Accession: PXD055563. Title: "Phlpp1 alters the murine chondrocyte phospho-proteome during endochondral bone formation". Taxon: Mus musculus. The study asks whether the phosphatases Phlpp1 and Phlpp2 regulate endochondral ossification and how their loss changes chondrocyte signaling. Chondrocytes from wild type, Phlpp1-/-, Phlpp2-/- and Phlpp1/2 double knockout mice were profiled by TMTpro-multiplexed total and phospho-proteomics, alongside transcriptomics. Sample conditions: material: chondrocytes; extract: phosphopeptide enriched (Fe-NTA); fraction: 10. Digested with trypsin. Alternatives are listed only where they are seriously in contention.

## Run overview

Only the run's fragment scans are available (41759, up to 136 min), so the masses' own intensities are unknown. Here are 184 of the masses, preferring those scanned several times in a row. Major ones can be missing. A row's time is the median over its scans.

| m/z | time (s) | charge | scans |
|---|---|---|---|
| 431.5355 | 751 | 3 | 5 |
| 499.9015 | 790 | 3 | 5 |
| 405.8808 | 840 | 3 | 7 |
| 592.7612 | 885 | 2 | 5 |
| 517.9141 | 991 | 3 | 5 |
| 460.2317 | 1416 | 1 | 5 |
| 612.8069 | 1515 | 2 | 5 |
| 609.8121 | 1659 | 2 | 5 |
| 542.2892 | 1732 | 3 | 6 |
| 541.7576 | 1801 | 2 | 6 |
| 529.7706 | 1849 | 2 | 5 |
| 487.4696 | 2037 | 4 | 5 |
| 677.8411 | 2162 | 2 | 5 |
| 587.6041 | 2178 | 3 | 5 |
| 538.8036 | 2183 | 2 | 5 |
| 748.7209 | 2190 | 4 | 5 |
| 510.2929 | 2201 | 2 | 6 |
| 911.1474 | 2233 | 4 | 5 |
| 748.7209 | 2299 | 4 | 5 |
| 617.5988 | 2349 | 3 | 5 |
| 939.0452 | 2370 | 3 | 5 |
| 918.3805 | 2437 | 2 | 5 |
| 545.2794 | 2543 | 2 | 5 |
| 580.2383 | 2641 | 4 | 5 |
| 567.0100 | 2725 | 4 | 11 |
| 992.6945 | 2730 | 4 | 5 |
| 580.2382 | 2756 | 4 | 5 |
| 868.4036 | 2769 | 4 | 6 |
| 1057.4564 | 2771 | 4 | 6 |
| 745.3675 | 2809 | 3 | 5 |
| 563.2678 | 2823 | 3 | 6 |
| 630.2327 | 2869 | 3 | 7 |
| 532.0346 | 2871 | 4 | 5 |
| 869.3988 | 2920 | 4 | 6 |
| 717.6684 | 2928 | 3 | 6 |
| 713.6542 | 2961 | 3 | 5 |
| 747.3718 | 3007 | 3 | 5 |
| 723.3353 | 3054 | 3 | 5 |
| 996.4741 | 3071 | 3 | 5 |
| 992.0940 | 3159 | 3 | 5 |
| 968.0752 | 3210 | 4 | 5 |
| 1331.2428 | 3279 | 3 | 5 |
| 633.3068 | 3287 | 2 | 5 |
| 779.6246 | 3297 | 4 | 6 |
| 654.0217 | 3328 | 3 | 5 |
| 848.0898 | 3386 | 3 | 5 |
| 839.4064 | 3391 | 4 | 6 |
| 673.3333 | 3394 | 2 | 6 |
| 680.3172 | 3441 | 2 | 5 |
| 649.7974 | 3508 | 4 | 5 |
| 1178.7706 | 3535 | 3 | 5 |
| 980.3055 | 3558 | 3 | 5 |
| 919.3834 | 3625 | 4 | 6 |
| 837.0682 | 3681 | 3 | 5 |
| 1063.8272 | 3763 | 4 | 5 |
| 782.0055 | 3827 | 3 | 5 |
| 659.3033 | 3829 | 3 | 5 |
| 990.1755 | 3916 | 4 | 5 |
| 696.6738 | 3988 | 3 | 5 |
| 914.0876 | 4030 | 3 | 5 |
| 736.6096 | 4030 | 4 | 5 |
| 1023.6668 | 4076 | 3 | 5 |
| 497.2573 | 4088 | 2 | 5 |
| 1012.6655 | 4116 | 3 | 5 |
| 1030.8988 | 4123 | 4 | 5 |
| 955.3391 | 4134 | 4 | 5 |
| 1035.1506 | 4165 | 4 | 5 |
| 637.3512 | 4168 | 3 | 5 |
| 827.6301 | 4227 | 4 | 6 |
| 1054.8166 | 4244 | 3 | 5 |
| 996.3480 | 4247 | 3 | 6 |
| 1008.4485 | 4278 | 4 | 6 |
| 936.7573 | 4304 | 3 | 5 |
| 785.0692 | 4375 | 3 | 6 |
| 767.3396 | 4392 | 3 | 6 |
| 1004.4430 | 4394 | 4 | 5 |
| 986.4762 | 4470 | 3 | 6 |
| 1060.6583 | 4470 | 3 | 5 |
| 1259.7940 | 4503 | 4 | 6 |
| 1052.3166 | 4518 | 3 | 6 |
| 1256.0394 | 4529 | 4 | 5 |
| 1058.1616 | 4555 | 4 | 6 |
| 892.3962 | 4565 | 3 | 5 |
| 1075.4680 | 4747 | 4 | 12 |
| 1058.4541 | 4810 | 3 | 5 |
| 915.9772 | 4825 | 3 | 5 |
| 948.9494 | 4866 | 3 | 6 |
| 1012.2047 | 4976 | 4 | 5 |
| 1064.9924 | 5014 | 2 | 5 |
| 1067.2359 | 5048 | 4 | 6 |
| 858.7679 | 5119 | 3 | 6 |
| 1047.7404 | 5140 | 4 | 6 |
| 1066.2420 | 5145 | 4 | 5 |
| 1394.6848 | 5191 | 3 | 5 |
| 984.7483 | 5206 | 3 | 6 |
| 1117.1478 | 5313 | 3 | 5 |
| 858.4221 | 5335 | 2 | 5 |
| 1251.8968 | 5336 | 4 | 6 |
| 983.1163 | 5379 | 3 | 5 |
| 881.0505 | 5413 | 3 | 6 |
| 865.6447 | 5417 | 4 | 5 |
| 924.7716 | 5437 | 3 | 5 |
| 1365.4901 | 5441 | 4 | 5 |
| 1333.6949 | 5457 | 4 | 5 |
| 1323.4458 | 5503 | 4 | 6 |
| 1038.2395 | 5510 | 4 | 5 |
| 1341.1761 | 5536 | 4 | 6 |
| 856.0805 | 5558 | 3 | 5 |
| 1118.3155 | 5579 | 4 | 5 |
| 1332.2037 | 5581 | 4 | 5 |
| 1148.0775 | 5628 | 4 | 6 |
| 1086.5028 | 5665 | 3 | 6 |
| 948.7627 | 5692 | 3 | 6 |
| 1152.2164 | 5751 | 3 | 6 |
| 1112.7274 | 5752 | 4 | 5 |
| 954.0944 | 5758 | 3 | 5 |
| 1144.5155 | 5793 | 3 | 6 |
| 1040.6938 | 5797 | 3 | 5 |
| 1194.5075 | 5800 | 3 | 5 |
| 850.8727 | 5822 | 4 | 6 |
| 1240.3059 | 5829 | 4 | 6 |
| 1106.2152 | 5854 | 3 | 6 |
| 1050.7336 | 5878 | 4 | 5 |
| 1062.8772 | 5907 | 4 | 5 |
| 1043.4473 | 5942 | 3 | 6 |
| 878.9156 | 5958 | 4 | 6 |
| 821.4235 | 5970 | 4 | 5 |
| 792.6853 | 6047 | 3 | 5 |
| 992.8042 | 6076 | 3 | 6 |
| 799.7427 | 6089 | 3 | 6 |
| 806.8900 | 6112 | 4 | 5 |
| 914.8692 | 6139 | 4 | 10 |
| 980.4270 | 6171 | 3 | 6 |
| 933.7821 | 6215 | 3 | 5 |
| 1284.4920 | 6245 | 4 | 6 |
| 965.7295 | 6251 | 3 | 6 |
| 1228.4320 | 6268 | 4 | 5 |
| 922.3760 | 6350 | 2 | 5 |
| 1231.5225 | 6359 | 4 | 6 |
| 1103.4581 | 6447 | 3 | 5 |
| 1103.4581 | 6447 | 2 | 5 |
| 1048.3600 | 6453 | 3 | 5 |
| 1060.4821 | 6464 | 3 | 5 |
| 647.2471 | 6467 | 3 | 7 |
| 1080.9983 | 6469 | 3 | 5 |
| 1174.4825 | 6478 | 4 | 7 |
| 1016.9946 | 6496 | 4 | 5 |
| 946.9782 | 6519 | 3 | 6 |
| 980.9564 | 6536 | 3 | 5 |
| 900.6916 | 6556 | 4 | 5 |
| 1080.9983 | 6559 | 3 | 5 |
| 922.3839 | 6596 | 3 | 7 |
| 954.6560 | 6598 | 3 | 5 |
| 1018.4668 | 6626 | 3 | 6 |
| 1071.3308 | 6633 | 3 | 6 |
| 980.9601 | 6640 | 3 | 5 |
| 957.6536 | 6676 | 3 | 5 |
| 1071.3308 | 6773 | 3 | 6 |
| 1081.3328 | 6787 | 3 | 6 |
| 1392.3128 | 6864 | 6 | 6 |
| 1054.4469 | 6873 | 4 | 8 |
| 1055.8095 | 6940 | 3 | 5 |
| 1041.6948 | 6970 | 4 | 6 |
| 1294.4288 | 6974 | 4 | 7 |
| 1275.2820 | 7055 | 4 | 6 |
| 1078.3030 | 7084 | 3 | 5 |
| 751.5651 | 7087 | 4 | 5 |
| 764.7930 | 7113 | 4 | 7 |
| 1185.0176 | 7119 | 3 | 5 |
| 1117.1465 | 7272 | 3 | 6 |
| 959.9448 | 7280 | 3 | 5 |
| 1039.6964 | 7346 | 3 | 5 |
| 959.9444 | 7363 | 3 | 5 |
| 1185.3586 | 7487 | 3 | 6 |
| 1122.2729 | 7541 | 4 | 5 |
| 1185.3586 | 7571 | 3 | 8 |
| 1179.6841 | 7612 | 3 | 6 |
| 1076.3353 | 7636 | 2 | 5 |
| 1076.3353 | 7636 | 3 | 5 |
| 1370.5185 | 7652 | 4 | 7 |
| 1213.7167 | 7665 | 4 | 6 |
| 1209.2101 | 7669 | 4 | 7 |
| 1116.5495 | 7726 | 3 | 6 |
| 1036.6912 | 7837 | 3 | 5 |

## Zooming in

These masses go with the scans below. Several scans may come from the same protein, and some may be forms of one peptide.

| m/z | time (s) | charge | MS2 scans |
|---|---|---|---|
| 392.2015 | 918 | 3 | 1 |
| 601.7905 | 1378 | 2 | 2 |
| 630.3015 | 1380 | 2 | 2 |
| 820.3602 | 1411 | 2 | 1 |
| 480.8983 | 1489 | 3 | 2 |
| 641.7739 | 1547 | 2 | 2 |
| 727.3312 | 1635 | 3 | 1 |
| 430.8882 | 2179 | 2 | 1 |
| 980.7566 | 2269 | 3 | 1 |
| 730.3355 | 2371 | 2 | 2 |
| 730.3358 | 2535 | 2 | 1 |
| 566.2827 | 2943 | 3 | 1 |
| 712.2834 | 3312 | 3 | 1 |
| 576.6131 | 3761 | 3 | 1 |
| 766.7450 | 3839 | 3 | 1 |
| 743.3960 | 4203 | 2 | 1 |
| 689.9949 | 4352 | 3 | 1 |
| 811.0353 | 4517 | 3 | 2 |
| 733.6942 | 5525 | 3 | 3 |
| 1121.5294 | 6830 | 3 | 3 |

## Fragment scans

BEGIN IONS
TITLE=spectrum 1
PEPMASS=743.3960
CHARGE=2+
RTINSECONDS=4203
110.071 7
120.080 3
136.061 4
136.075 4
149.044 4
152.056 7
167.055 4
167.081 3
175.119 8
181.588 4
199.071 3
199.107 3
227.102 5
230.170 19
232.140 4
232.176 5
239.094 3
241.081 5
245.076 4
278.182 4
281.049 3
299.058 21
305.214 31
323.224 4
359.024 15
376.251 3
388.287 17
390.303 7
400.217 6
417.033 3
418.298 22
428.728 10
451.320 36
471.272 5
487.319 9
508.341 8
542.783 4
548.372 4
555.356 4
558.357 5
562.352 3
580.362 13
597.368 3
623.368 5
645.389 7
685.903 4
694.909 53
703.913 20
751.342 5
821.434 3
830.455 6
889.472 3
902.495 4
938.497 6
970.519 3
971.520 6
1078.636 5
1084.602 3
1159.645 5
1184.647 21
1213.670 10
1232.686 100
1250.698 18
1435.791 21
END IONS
Plausible peptides: {"(tmtpro)-LS(ph)ASYEK(tmtpro)": 0.95}
From: F-box/WD repeat-containing protein 1A (Btrc, Q3ULA2)
Labelled peaks: y1 at 451.320, y2 at 580.362, y4 at 830.455, b1 at 418.298, y2-H2O at 562.352, y6-H3PO4 at 970.519, b2-H3PO4 at 487.319, b3-H3PO4 at 558.357, b4-H3PO4 at 645.389, a1 at 390.303, Imm-Y at 136.075, intact tag at 305.214

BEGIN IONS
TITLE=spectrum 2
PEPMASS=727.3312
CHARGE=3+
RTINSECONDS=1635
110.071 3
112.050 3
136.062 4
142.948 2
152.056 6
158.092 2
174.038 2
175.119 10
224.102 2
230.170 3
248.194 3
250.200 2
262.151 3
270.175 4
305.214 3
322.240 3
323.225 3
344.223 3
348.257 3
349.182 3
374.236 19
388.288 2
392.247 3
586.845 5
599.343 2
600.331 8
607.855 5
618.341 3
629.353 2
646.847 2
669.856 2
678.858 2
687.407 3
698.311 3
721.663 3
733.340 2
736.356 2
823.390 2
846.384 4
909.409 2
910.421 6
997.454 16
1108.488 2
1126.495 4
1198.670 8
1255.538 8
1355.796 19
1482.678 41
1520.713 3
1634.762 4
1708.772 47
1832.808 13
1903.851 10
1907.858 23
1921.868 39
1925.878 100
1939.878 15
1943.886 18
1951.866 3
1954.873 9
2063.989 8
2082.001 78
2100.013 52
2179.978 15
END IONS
Plausible peptides: {"(tmtpro)-S(ph)PEAREESSSSSNVSSR": 0.99}
From: Transcription elongation factor A protein 1 (Tcea1, P10711)
Labelled peaks: y1 at 175.119, y2 at 262.151, y3 at 349.182, y7 at 736.356, y8 at 823.390, y9 at 910.421, y10 at 997.454, y11 at 1126.495, y12 at 1255.538, y14 at 1482.678, y16 at 1708.772, b3 at 698.311, y1-NH3 at 158.092, y11-H2O at 1108.488, y16-NH3^2 at 846.384, b3-H3PO4 at 600.331, b12-H3PO4 at 1520.713, b13-H3PO4 at 1634.762, precursor at 2179.978, intact tag at 305.214

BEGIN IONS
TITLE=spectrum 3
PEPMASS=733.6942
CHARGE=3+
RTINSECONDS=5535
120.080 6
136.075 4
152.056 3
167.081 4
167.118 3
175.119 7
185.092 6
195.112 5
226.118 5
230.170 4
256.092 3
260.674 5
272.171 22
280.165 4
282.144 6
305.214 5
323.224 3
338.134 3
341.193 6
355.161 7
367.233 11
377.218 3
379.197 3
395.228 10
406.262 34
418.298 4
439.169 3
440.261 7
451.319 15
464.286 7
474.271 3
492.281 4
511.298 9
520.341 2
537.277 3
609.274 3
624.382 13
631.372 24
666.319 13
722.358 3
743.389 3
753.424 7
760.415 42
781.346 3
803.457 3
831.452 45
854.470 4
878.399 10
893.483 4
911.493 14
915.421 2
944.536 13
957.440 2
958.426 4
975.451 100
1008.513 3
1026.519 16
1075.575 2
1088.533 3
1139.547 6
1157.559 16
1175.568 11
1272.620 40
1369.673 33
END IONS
Plausible peptides: {"(tmtpro)-TPQEAIMDGTEIAVS(ph)PR": 0.99}
From: E3 ubiquitin-protein ligase RING1 (Ring1, O35730)
Labelled peaks: y1 at 175.119, y2 at 272.171, y3 at 439.169, y5 at 609.274, y6 at 722.358, b1 at 406.262, b3 at 631.372, b4 at 760.415, b5 at 831.452, b6 at 944.536, b7 at 1075.575, y3-H3PO4 at 341.193, y4-H3PO4 at 440.261, y5-H3PO4 at 511.298, y6-H3PO4 at 624.382, y7-H3PO4 at 753.424, y7-H3PO4^2 at 377.218, y8-H3PO4 at 854.470, y9-H3PO4 at 911.493, y10-H3PO4 at 1026.519, y11-H3PO4 at 1157.559, b4-NH3 at 743.389, a5 at 803.457, internal PQ at 226.118, internal PQE at 355.161, intact tag at 305.214

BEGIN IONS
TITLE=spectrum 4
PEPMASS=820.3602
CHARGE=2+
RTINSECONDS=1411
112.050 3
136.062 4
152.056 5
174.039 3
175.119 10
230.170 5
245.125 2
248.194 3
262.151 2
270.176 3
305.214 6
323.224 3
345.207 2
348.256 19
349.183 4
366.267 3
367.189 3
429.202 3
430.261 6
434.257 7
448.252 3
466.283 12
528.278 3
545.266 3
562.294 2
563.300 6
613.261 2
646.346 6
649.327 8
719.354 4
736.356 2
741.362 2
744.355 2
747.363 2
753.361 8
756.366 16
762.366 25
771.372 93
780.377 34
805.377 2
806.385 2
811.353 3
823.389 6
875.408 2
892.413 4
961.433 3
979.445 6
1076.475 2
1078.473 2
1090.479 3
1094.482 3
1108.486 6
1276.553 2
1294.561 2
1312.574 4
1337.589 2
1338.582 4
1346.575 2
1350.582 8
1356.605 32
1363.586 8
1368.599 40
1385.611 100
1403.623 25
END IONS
Compared with scan 2, the neutral mass is about 540.27 Da lighter. Recurring here: scan 2's y1, y2, y3, y7 and y8.
Plausible peptides: {"(tmtpro)-EESS(ph)SSSNVSSR": 0.75, "(tmtpro)-EES(ph)SSSSNVSSR": 0.20}
The doubt is over which residue is modified.
From: Transcription elongation factor A protein 1 (Tcea1, P10711)
Labelled peaks (top candidate): y1 at 175.119, y2 at 262.151, y3 at 349.183, y4 at 448.252, y5 at 562.294, y6 at 649.327, y7 at 736.356, y8 at 823.389, b1 at 434.257, b2 at 563.300, y2-NH3 at 245.125, y5-NH3 at 545.266, y8-H2O at 805.377, y9-H3PO4 at 892.413, y10-H3PO4 at 979.445, y11-H3PO4 at 1108.486, b4-H3PO4 at 719.354, b5-H3PO4 at 806.385, b8-H3PO4 at 1094.482, precursor-H3PO4^2 at 771.372, precursor-H2O^2 at 811.353, intact tag at 305.214

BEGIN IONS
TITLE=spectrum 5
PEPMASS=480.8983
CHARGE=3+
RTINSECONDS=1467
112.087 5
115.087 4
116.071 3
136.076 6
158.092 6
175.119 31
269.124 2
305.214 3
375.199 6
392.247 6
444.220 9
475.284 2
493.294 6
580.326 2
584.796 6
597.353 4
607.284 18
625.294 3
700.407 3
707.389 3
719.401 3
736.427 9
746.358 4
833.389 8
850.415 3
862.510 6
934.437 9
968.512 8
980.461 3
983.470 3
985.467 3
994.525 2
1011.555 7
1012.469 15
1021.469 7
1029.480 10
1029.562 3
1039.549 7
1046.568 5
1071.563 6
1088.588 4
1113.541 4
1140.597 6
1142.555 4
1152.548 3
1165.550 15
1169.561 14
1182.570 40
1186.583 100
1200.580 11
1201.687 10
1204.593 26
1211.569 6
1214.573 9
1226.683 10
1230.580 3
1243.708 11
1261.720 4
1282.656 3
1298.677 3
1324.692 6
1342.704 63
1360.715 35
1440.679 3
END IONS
Plausible peptides: {"(tmtpro)-STSRYS(ph)AER": 0.99}
From: BCLAF1 and THRAP3 family member 3 (Bclaf3, A2AG58)
Labelled peaks: y1 at 175.119, y3 at 375.199, b1 at 392.247, b2 at 493.294, b3 at 580.326, b4 at 736.427, y1-NH3 at 158.092, y4-H3PO4 at 444.220, y5-H3PO4 at 607.284, y7-H3PO4 at 850.415, b2-H2O at 475.284, b4-NH3 at 719.401, b6-H3PO4 at 968.512, b7-H3PO4 at 1039.549, b8-H3PO4^2 at 584.796, precursor at 1440.679, Imm-R-NH3 at 112.087, Imm-Y at 136.076, intact tag at 305.214

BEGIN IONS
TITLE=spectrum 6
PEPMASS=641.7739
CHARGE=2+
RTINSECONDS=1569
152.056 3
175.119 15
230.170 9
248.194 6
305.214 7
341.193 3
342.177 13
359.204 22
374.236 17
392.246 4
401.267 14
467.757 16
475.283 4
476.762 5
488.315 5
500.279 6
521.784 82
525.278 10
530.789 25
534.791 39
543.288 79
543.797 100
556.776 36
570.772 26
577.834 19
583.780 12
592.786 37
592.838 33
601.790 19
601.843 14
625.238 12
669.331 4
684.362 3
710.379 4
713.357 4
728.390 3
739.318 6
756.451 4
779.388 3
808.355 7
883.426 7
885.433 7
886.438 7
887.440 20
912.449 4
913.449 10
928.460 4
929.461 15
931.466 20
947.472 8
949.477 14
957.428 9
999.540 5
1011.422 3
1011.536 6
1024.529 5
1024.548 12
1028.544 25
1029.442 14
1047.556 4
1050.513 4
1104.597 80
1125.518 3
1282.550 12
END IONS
Plausible peptides: {"(tmtpro)-S(ph)TS(ph)PSPSR": 0.90, "(tmtpro)-ST(ph)S(ph)PSPSR": 0.05}
The doubt is over which residue is modified.
From: U2 snRNP-associated SURP motif-containing protein (U2surp, Q6NV83) (or a close relative)
Labelled peaks (top candidate): y1 at 175.119, y3 at 359.204, y5 at 543.288, y3-H2O at 341.193, y3-NH3 at 342.177, y5-H2O at 525.278, y7-H3PO4 at 713.357, b2-H3PO4 at 475.283, precursor-H3PO4^2 at 592.786, intact tag at 305.214

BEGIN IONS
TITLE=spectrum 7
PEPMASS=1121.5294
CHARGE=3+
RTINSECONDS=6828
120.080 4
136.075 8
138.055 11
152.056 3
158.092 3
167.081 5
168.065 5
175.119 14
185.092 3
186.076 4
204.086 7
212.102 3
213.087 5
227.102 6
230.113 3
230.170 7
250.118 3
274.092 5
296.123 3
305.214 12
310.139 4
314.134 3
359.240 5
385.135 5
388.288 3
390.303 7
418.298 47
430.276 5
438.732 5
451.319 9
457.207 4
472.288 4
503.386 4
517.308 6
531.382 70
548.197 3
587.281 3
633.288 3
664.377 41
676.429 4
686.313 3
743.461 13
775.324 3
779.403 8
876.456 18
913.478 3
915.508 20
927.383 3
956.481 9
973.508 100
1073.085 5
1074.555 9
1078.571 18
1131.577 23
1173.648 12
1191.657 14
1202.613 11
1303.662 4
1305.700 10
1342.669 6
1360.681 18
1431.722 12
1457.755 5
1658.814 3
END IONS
Plausible peptides: {"(tmtpro)-LLPNGDYLNM(ox)S(ph)PSEAGTAGTPPDFSAALR": 0.45, "(tmtpro)-LLPNGDY(ph)LNM(ox)SPSEAGTAGTPPDFSAALR": 0.30, "(tmtpro)-LLPNGDYLNM(ox)SPS(ph)EAGTAGTPPDFSAALR": 0.10}
The doubt is over which residue is modified.
From: Insulin receptor substrate 2 (Irs2, P81122)
Labelled peaks (top candidate): y1 at 175.119, y3 at 359.240, y4 at 430.276, y5 at 517.308, y6 at 664.377, y7 at 779.403, y8 at 876.456, y8^2 at 438.732, y9 at 973.508, y10 at 1074.555, y11 at 1131.577, y12 at 1202.613, y13 at 1303.662, y14 at 1360.681, y15 at 1431.722, b1 at 418.298, b2 at 531.382, y1-NH3 at 158.092, y9-NH3 at 956.481, y14-H2O at 1342.669, b8-NH3 at 1173.648, a1 at 390.303, a2 at 503.386, internal PS-H2O at 167.081, internal PS at 185.092, internal PN at 212.102, internal PD at 213.087, internal AGT at 230.113, internal PSE-H2O at 296.123, internal PPD at 310.139, internal PSE at 314.134, internal PPDF at 457.207, Imm-F at 120.080, Imm-Y at 136.075, intact tag at 305.214

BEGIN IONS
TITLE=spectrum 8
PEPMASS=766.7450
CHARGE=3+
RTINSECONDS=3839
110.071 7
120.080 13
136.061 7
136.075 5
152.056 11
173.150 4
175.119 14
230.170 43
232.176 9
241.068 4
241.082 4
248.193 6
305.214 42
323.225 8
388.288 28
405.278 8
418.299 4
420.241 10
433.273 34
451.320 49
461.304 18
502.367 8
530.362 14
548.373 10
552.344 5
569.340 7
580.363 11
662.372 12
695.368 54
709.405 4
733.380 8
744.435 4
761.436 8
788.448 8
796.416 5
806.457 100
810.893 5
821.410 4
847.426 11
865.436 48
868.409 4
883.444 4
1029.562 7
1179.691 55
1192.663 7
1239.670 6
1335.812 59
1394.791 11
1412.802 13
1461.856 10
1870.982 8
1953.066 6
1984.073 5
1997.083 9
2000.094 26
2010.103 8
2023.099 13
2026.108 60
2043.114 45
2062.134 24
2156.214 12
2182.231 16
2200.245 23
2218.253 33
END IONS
Plausible peptides: {"(tmtpro)-QFDTS(ph)PK(tmtpro)PEEK(tmtpro)": 0.99}
From: BCLAF1 and THRAP3 family member 3 (Bclaf3, A2AG58)
Labelled peaks: y1 at 451.320, y2 at 580.363, y3 at 709.405, y4 at 806.457, y6 at 1335.812, b1 at 433.273, b3 at 695.368, b4 at 796.416, y4-H2O at 788.448, b5-H3PO4 at 865.436, b7-H3PO4 at 1394.791, a1 at 405.278, a2 at 552.344, Imm-F at 120.080, intact tag at 305.214

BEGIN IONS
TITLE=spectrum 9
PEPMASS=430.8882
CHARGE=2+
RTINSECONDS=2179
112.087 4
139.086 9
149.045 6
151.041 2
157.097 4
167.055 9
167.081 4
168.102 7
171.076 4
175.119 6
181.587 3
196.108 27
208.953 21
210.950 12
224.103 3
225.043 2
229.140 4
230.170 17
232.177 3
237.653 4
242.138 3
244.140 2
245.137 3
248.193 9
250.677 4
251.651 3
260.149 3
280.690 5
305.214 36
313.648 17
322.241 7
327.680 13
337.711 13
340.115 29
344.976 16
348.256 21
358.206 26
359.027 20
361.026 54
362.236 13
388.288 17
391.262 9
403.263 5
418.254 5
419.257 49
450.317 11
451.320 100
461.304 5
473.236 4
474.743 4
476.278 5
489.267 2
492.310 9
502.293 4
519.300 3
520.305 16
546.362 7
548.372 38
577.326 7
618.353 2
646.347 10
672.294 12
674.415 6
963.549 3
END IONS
Plausible peptides: no peptide assigned

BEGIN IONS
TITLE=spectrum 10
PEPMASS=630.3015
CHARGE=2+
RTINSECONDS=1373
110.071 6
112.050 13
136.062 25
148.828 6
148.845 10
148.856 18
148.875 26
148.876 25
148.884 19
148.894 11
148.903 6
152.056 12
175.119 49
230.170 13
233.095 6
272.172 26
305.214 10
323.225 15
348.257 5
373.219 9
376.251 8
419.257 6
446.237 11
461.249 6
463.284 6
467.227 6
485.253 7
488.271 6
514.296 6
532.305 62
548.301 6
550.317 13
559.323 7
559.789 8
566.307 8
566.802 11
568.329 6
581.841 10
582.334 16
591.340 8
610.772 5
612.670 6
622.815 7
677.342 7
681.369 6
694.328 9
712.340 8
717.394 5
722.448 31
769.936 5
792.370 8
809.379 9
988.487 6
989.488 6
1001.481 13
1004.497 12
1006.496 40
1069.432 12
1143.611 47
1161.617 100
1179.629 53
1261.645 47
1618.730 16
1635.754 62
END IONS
Plausible peptides: {"(tmtpro)-ASSPS(ph)PSSR": 0.80, "(tmtpro)-ASS(ph)PSPSSR": 0.05}
The doubt is over which residue is modified.
From: Kinesin-like protein KIF18B (Kif18b, Q6PFD6)
Labelled peaks (top candidate): y1 at 175.119, y4 at 446.237, b1 at 376.251, b2 at 463.284, b3 at 550.317, b3-H2O at 532.305, a1 at 348.257, intact tag at 305.214

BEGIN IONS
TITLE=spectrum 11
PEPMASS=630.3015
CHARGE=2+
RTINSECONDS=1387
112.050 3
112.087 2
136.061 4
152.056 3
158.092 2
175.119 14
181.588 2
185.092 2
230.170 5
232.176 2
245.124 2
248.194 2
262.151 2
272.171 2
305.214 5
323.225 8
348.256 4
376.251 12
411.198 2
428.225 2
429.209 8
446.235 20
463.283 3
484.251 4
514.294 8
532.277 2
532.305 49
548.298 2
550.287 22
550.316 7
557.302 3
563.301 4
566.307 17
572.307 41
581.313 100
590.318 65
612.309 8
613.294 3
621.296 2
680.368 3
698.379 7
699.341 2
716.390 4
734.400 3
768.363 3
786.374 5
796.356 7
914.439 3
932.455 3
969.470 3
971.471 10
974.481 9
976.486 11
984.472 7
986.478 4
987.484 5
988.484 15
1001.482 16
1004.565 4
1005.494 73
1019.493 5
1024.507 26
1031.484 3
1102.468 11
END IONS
Plausible peptides: {"(tmtpro)-ASSPS(ph)PSSR": 0.55, "(tmtpro)-ASS(ph)PSPSSR": 0.45}
The doubt is over which residue is modified.
From: Kinesin-like protein KIF18B (Kif18b, Q6PFD6)
Labelled peaks (top candidate): y1 at 175.119, y2 at 262.151, y4 at 446.235, b1 at 376.251, b2 at 463.283, b3 at 550.316, y1-NH3 at 158.092, y2-NH3 at 245.124, y4-H2O at 428.225, y4-NH3 at 429.209, y6-H3PO4 at 612.309, y7-H3PO4 at 699.341, y8-H3PO4 at 786.374, b3-H2O at 532.305, b5-H3PO4 at 716.390, b5-H2O at 796.356, a1 at 348.256, precursor-H3PO4^2 at 581.313, precursor-H2O^2 at 621.296, Imm-R-NH3 at 112.087, intact tag at 305.214

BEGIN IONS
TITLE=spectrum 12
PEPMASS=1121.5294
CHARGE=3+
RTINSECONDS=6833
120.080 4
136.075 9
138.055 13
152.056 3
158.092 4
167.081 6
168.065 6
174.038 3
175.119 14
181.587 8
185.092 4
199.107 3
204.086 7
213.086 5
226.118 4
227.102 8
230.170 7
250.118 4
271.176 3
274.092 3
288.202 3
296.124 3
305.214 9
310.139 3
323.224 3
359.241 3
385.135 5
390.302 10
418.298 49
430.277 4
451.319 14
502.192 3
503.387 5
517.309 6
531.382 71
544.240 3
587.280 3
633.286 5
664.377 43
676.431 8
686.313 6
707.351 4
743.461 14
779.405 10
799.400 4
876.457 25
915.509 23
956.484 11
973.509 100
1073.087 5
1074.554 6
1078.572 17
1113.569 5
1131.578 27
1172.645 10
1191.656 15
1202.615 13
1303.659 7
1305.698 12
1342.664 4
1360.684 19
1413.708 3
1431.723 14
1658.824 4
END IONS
Plausible peptides: {"(tmtpro)-LLPNGDYLNM(ox)S(ph)PSEAGTAGTPPDFSAALR": 0.50, "(tmtpro)-LLPNGDY(ph)LNM(ox)SPSEAGTAGTPPDFSAALR": 0.25, "(tmtpro)-LLPNGDYLNM(ox)SPS(ph)EAGTAGTPPDFSAALR": 0.10}
The doubt is over which residue is modified.
From: Insulin receptor substrate 2 (Irs2, P81122)
Labelled peaks (top candidate): y1 at 175.119, y2 at 288.202, y3 at 359.241, y4 at 430.277, y5 at 517.309, y6 at 664.377, y7 at 779.405, y8 at 876.457, y9 at 973.509, y10 at 1074.554, y11 at 1131.578, y12 at 1202.615, y13 at 1303.659, y14 at 1360.684, y15 at 1431.723, b1 at 418.298, b2 at 531.382, y1-NH3 at 158.092, y2-NH3 at 271.176, y9-NH3 at 956.484, y11-H2O at 1113.569, y14-H2O at 1342.664, y15-H2O at 1413.708, a1 at 390.302, a2 at 503.387, internal PS-H2O at 167.081, internal PS at 185.092, internal TP at 199.107, internal PD at 213.086, internal PPD at 310.139, internal PPDFS at 544.240, Imm-F at 120.080, Imm-Y at 136.075, intact tag at 305.214

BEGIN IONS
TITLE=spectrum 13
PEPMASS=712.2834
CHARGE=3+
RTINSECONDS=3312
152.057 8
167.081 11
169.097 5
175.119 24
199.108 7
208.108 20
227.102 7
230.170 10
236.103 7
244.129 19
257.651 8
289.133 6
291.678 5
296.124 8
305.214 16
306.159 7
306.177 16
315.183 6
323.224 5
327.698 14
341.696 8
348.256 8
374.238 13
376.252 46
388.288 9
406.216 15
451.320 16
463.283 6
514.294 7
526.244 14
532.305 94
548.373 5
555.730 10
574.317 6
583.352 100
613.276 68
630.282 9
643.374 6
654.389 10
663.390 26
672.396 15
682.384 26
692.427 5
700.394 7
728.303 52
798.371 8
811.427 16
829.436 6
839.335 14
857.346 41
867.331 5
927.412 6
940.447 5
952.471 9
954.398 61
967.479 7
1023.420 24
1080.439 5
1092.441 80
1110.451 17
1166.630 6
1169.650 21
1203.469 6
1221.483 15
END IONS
Plausible peptides: {"(tmtpro)-ASS(ph)PAESS(ph)PEDSGYMR": 0.95}
From: Insulin receptor substrate 2 (Irs2, P81122)
Labelled peaks: y1 at 175.119, y2 at 306.159, y4 at 526.244, y5 at 613.276, y6 at 728.303, y7 at 857.346, y8 at 954.398, b1 at 376.252, b2 at 463.283, b3 at 630.282, b5 at 798.371, b6 at 927.412, y2-NH3 at 289.133, y7-H2O at 839.335, y9-H3PO4 at 1023.420, y10-H3PO4 at 1110.451, y10-H3PO4^2 at 555.730, b3-H3PO4 at 532.305, b5-H3PO4 at 700.394, b6-H3PO4 at 829.436, a1 at 348.256, internal PA at 169.097, internal PE-CO at 199.108, internal PE at 227.102, intact tag at 305.214

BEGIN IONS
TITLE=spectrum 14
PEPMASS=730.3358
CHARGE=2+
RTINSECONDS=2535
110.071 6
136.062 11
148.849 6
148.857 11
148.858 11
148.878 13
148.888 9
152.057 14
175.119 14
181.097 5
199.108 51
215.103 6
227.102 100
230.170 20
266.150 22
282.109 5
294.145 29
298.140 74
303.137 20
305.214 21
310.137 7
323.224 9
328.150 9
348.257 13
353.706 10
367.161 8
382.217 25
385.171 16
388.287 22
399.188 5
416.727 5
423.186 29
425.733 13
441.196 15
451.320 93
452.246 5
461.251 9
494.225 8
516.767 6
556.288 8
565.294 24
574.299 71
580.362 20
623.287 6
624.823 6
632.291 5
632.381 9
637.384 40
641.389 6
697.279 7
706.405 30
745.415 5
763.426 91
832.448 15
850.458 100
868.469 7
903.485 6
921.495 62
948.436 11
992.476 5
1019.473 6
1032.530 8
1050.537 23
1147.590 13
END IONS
Plausible peptides: {"(ac)-ATPEASGS(ph)GEK(tmtpro)": 0.99}
From: Cytochrome b5 type B (Cyb5b, Q9CQX2)
Labelled peaks: y1 at 451.320, y2 at 580.362, y3 at 637.384, y6 at 948.436, y7 at 1019.473, y9^2 at 623.287, b2 at 215.103, b4 at 441.196, y4-H3PO4 at 706.405, y5-H3PO4 at 763.426, y5-H3PO4^2 at 382.217, y6-H3PO4 at 850.458, y6-H3PO4^2 at 425.733, y7-H3PO4 at 921.495, y7-H3PO4^2 at 461.251, y8-H3PO4 at 1050.537, y9-H3PO4 at 1147.590, y9-H3PO4^2 at 574.299, y10-H3PO4^2 at 624.823, b3-H2O at 294.145, b4-H2O at 423.186, b5-H2O at 494.225, internal TP-H2O at 181.097, internal TP at 199.108, internal PE at 227.102, internal PEA at 298.140, internal TPE at 328.150, internal PEAS at 385.171, internal TPEA at 399.188, intact tag at 305.214

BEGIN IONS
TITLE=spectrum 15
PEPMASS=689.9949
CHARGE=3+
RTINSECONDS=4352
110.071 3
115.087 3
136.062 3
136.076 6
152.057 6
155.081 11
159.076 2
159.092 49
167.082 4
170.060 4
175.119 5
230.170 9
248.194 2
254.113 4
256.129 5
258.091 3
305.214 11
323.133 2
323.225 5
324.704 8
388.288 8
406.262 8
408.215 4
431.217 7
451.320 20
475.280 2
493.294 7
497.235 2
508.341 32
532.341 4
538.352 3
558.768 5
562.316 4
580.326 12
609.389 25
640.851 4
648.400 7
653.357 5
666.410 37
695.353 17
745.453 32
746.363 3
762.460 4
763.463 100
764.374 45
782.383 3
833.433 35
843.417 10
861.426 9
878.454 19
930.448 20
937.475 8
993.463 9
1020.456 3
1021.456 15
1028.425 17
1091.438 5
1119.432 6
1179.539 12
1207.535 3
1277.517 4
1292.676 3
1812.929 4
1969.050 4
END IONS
Plausible peptides: {"(tmtpro)-TSSDS(ph)PC(cam)WPGTGK(tmtpro)": 0.99}
From: PHD finger protein 3 (Phf3, B2RQG2)
Labelled peaks: y1 at 451.320, y2 at 508.341, y3 at 609.389, y4 at 666.410, y5 at 763.463, y6^2 at 475.280, b1 at 406.262, b2 at 493.294, b3 at 580.326, b4 at 695.353, b7 at 1119.432, y4-H2O at 648.400, y4-H2O^2 at 324.704, y5-H2O at 745.453, b3-H2O at 562.316, b5-H3PO4 at 764.374, b6-H3PO4 at 861.426, b7-H3PO4 at 1021.456, b8-H3PO4 at 1207.535, a7 at 1091.438, internal PG at 155.081, internal GT at 159.076, internal PGT at 256.129, internal PC(cam) at 258.091, Imm-W at 159.092, intact tag at 305.214

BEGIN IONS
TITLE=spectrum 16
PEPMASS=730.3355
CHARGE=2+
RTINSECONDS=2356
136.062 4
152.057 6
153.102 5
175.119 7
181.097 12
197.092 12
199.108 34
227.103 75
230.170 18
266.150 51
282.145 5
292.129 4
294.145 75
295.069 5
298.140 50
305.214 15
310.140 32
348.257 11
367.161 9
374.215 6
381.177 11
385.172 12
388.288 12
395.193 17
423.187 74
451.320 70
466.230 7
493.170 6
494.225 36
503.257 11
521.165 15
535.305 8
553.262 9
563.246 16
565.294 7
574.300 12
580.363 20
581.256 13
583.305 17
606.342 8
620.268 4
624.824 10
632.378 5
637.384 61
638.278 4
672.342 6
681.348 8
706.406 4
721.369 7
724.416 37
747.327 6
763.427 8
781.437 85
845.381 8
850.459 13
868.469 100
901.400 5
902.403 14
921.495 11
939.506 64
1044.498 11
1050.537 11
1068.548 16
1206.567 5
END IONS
The same precursor as scan 14, but 3 min earlier. A modification may sit on another residue here, which would move the fragments between the two sites. Shared peaks include that scan's y1, y2 and y3.
Plausible peptides: {"(ac)-AT(ph)PEASGSGEK(tmtpro)": 0.99}
From: Cytochrome b5 type B (Cyb5b, Q9CQX2)
Labelled peaks: y1 at 451.320, y2 at 580.363, y3 at 637.384, y4 at 724.416, y5 at 781.437, y6 at 868.469, y7 at 939.506, y8 at 1068.548, y9^2 at 583.305, b2 at 295.069, b4 at 521.165, y4-H2O at 706.406, y5-H2O at 763.427, y6-H2O at 850.459, y7-H2O at 921.495, y8-H2O at 1050.537, y9-H2O^2 at 574.300, y10-H3PO4^2 at 624.824, b2-H3PO4 at 197.092, b3-H3PO4 at 294.145, b4-H3PO4 at 423.187, b5-H3PO4 at 494.225, b6-H3PO4 at 581.256, b7-H3PO4 at 638.278, a4 at 493.170, precursor-H3PO4^2 at 681.348, internal PE-CO at 199.108, internal PE at 227.103, internal PEA at 298.140, internal PEAS at 385.172, intact tag at 305.214

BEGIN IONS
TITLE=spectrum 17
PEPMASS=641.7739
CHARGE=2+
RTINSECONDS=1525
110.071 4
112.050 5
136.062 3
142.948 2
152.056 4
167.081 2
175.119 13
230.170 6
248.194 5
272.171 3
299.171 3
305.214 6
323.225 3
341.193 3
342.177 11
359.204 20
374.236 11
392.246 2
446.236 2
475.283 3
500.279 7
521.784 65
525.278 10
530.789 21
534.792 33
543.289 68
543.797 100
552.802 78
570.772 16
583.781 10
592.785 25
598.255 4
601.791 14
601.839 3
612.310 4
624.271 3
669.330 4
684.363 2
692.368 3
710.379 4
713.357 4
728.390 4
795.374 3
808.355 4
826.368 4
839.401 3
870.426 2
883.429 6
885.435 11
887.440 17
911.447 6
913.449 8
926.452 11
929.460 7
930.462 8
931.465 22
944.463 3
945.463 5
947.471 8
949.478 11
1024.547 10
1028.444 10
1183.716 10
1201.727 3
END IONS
Same precursor as scan 6. The peaks in common include scan 6's y1, y3 and y5.
Plausible peptides: {"(tmtpro)-S(ph)TS(ph)PSPSR": 0.80, "(tmtpro)-ST(ph)S(ph)PSPSR": 0.15}
The doubt is over which residue is modified.
From: U2 snRNP-associated SURP motif-containing protein (U2surp, Q6NV83) (or a close relative)
Labelled peaks (top candidate): y1 at 175.119, y3 at 359.204, y4 at 446.236, y5 at 543.289, y3-H2O at 341.193, y3-NH3 at 342.177, y5-H2O at 525.278, y6-H3PO4 at 612.310, y7-H3PO4 at 713.357, b2-H3PO4 at 475.283, b5-H3PO4 at 826.368, precursor-H3PO4^2 at 592.785, intact tag at 305.214

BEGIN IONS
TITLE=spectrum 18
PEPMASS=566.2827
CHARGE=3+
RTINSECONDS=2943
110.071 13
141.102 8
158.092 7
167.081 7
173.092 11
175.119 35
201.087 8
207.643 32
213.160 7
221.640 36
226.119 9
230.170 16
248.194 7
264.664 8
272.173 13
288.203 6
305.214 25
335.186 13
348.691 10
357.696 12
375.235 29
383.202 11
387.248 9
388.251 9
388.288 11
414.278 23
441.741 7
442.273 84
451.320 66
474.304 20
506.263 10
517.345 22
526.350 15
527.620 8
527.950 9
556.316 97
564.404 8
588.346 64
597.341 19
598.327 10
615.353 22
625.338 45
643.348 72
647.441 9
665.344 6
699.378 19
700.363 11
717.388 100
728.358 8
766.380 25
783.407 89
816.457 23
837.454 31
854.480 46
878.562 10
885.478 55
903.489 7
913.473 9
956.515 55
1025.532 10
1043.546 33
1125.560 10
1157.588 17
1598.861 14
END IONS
Plausible peptides: {"(tmtpro)-HNSAS(ph)VENVSLR": 0.98}
From: Insulin receptor substrate 2 (Irs2, P81122)
Labelled peaks: y1 at 175.119, y2 at 288.203, y3 at 375.235, y4 at 474.304, y5 at 588.346, y6 at 717.388, y7 at 816.457, b1 at 442.273, b1^2 at 221.640, b2 at 556.316, b3 at 643.348, b4^2 at 357.696, y1-NH3 at 158.092, y6-H2O at 699.378, y6-NH3 at 700.363, y8-H3PO4 at 885.478, y9-H3PO4 at 956.515, y10-H3PO4 at 1043.546, y11-H3PO4 at 1157.588, b3-H2O at 625.338, b4-H2O^2 at 348.691, b5-H3PO4 at 783.407, b6-H3PO4^2 at 441.741, b7-H3PO4^2 at 506.263, b8-H3PO4 at 1125.560, a1 at 414.278, a3 at 615.353, Imm-H at 110.071, intact tag at 305.214

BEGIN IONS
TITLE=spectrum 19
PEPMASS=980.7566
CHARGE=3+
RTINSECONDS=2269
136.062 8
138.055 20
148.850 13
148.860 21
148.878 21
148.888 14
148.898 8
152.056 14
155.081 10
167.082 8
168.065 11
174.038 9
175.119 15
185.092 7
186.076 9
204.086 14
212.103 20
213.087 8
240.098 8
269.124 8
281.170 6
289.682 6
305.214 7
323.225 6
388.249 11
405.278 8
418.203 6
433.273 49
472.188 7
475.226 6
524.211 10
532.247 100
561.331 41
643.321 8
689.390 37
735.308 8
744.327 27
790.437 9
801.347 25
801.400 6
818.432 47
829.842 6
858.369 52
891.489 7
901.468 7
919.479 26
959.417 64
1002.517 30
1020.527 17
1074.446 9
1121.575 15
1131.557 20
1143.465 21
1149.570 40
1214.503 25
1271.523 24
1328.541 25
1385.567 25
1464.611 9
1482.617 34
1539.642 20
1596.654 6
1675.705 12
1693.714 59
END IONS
Plausible peptides: {"(tmtpro)-QQQETTEPGGPGGGAS(ph)DTGGPDGGGGER": 0.99}
From: E3 ubiquitin-protein ligase RING1 (Ring1, O35730)
Labelled peaks: y1 at 175.119, y4 at 418.203, y5 at 475.226, y6 at 532.247, y8 at 744.327, y9 at 801.347, y10 at 858.369, y11 at 959.417, y12 at 1074.446, b1 at 433.273, b2 at 561.331, b3 at 689.390, b4 at 818.432, b5 at 919.479, b6 at 1020.527, b7 at 1149.570, y13-H3PO4 at 1143.465, y14-H3PO4 at 1214.503, y15-H3PO4 at 1271.523, y16-H3PO4 at 1328.541, y17-H3PO4 at 1385.567, y18-H3PO4 at 1482.617, y19-H3PO4 at 1539.642, y20-H3PO4 at 1596.654, y21-H3PO4 at 1693.714, b4-NH3 at 801.400, b5-H2O at 901.468, b6-H2O at 1002.517, b7-H2O at 1131.557, a1 at 405.278, a4 at 790.437, a5 at 891.489, a7 at 1121.575, internal PG at 155.081, internal PD-CO at 185.092, internal PGG at 212.103, internal PD at 213.087, internal GGPG at 269.124, intact tag at 305.214

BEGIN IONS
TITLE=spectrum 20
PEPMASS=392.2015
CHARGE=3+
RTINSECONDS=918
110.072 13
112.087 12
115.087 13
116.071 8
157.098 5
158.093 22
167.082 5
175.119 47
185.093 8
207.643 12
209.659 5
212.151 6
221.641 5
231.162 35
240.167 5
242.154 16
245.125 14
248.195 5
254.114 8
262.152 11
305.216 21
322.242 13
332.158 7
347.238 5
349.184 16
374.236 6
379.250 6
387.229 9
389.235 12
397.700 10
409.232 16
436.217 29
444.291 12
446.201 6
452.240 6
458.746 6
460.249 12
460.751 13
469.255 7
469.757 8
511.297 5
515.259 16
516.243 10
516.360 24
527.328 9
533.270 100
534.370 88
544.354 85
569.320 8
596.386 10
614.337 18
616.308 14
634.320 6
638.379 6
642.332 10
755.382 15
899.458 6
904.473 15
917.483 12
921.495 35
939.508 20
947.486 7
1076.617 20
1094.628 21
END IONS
Plausible peptides: {"(tmtpro)-RT(ph)PSSSR": 0.99}
From: Serine and arginine-rich splicing factor 11 (Srsf11, E9Q6E5)
Labelled peaks: y1 at 175.119, y2 at 262.152, y3 at 349.184, y4 at 436.217, y5 at 533.270, b1^2 at 231.162, b2 at 642.332, y1-NH3 at 158.093, y2-NH3 at 245.125, y3-NH3 at 332.158, y5-H2O at 515.259, y5-NH3 at 516.243, y6-H3PO4 at 616.308, b2-H3PO4 at 544.354, a2 at 614.337, internal PS-CO at 157.098, internal PS-H2O at 167.082, internal PS at 185.093, Imm-R-NH3 at 112.087, intact tag at 305.216

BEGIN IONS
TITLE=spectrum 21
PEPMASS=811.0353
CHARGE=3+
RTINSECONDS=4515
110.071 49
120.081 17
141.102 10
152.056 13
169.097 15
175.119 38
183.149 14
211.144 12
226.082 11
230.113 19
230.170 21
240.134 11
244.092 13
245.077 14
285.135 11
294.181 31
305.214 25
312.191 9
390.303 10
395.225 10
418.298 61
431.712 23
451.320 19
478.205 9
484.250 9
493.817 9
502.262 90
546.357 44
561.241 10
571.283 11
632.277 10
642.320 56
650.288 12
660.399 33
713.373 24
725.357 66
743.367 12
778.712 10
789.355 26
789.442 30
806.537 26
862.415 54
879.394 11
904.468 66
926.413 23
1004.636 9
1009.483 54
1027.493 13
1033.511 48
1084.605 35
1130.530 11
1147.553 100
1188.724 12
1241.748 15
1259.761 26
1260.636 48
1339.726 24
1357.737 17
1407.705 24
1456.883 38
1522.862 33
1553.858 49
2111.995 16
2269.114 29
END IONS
Plausible peptides: {"(tmtpro)-LQNEDENIFHM(ox)AS(ph)PTER": 0.99}
From: BCLAF1 and THRAP3 family member 3 (Bclaf3, A2AG58)
Labelled peaks: y1 at 175.119, y4 at 502.262, b1 at 418.298, b2 at 546.357, b3 at 660.399, b4 at 789.442, b5 at 904.468, b6 at 1033.511, b7 at 1147.553, b8 at 1260.636, b9 at 1407.705, y4-H2O at 484.250, y5-H3PO4 at 571.283, y6-H3PO4 at 642.320, y7-H3PO4 at 789.355, y8-H3PO4 at 926.413, b7-NH3 at 1130.530, a1 at 390.303, internal NE-H2O at 226.082, internal NE at 244.092, internal ED at 245.077, internal FH at 285.135, Imm-H at 110.071, Imm-F at 120.081, intact tag at 305.214

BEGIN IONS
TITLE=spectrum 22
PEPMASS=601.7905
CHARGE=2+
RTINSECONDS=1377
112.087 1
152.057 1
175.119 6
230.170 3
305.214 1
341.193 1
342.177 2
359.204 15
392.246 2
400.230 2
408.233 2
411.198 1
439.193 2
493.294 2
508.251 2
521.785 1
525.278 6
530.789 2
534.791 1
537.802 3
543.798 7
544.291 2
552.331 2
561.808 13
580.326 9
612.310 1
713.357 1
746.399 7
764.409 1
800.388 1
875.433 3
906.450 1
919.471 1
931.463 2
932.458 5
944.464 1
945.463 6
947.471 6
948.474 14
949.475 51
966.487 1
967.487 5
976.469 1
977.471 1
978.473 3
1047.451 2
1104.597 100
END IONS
Plausible peptides: {"(tmtpro)-STSPS(ph)PSR": 0.98}
From: U2 snRNP-associated SURP motif-containing protein (U2surp, Q6NV83) (or a close relative)
Labelled peaks: y1 at 175.119, y3 at 359.204, b1 at 392.246, b2 at 493.294, b3 at 580.326, y3-H2O at 341.193, y3-NH3 at 342.177, y5-H3PO4 at 525.278, y6-H3PO4 at 612.310, y7-H3PO4 at 713.357, b5-H3PO4 at 746.399, a3 at 552.331, Imm-R-NH3 at 112.087, intact tag at 305.214

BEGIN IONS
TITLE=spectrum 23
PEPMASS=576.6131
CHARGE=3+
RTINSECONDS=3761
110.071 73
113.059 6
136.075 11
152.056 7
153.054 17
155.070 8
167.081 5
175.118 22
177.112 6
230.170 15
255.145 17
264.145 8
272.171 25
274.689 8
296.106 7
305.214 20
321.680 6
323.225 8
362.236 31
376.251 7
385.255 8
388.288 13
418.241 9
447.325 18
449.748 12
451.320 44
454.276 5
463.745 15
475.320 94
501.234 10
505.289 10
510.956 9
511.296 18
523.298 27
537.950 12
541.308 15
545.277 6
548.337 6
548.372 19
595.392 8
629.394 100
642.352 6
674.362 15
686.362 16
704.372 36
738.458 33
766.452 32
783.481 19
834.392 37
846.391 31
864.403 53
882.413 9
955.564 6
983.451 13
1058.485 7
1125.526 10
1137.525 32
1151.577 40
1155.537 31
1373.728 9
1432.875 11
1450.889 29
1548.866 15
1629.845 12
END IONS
Plausible peptides: {"(tmtpro)-GIPGHC(cam)YSS(ph)LPR": 0.85, "(tmtpro)-GIPGHC(cam)YS(ph)SLPR": 0.10}
The doubt is over which residue is modified.
From: Insulin receptor substrate 2 (Irs2, P81122)
Labelled peaks (top candidate): y1 at 175.118, y2 at 272.171, y3 at 385.255, b1 at 362.236, b2 at 475.320, b4 at 629.394, b5 at 766.452, b6^2 at 463.745, b7^2 at 545.277, y2-NH3 at 255.145, y4-H3PO4 at 454.276, y5-H3PO4 at 541.308, y6-H3PO4 at 704.372, y7-H3PO4 at 864.403, y8-H3PO4^2 at 501.234, y9-H3PO4 at 1058.485, y10-H3PO4 at 1155.537, a2 at 447.325, a5 at 738.458, Imm-H at 110.071, Imm-Y at 136.075, intact tag at 305.214

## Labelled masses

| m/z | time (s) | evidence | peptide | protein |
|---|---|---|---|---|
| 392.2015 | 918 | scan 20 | (tmtpro)-RT(ph)PSSSR | Srsf11 |
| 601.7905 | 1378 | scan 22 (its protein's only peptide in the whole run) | (tmtpro)-STSPS(ph)PSR | U2surp (or a close relative) (rests on one peptide) |
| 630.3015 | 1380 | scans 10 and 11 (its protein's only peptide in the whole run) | (tmtpro)-ASSPS(ph)PSSR (site uncertain) | Kif18b (rests on one peptide) |
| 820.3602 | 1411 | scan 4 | (tmtpro)-EESS(ph)SSSNVSSR (site uncertain) | Tcea1 |
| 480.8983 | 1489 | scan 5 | (tmtpro)-STSRYS(ph)AER | Bclaf3 |
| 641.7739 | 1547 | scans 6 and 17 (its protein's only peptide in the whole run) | (tmtpro)-S(ph)TS(ph)PSPSR (site uncertain) | U2surp (or a close relative) (rests on one peptide) |
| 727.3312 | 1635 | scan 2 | (tmtpro)-S(ph)PEAREESSSSSNVSSR | Tcea1 |
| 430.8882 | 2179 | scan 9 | unlabelled | - |
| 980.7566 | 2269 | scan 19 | (tmtpro)-QQQETTEPGGPGGGAS(ph)DTGGPDGGGGER | Ring1 |
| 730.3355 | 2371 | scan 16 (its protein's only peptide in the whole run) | (ac)-AT(ph)PEASGSGEK(tmtpro) | Cyb5b (rests on one peptide) |
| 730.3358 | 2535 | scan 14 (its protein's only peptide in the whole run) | (ac)-ATPEASGS(ph)GEK(tmtpro) | Cyb5b (rests on one peptide) |
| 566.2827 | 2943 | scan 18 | (tmtpro)-HNSAS(ph)VENVSLR | Irs2 |
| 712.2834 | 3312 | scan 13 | (tmtpro)-ASS(ph)PAESS(ph)PEDSGYMR | Irs2 |
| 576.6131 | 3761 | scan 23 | (tmtpro)-GIPGHC(cam)YSS(ph)LPR (site uncertain) | Irs2 |
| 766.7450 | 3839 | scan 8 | (tmtpro)-QFDTS(ph)PK(tmtpro)PEEK(tmtpro) | Bclaf3 |
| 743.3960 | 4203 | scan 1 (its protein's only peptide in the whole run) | (tmtpro)-LS(ph)ASYEK(tmtpro) | Btrc (rests on one peptide) |
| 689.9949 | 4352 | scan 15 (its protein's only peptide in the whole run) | (tmtpro)-TSSDS(ph)PC(cam)WPGTGK(tmtpro) | Phf3 (rests on one peptide) |
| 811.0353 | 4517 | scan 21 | (tmtpro)-LQNEDENIFHM(ox)AS(ph)PTER | Bclaf3 |
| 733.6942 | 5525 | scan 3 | (tmtpro)-TPQEAIMDGTEIAVS(ph)PR | Ring1 |
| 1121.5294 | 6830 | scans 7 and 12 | (tmtpro)-LLPNGDYLNM(ox)S(ph)PSEAGTAGTPPDFSAALR (site uncertain) | Irs2 |

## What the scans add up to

- Scans 2 and 4: 2 peptides of Transcription elongation factor A protein 1 (Tcea1, P10711). These scans cover residues 100-116 of its 301 residues.
- Scans 3 and 19: 2 peptides of E3 ubiquitin-protein ligase RING1 (Ring1, O35730). These scans cover residues 24-40 and 309-336 of its 406 residues.
- Scans 5, 8 and 21: 3 peptides of BCLAF1 and THRAP3 family member 3 (Bclaf3, A2AG58). These scans cover residues 406-416, 440-448 and 580-596 of its 752 residues.
- Scans 7, 12, 13, 18 and 23: 4 peptides of Insulin receptor substrate 2 (Irs2, P81122). These scans cover residues 721-736, 752-780, 788-799 and 1161-1172 of its 1321 residues.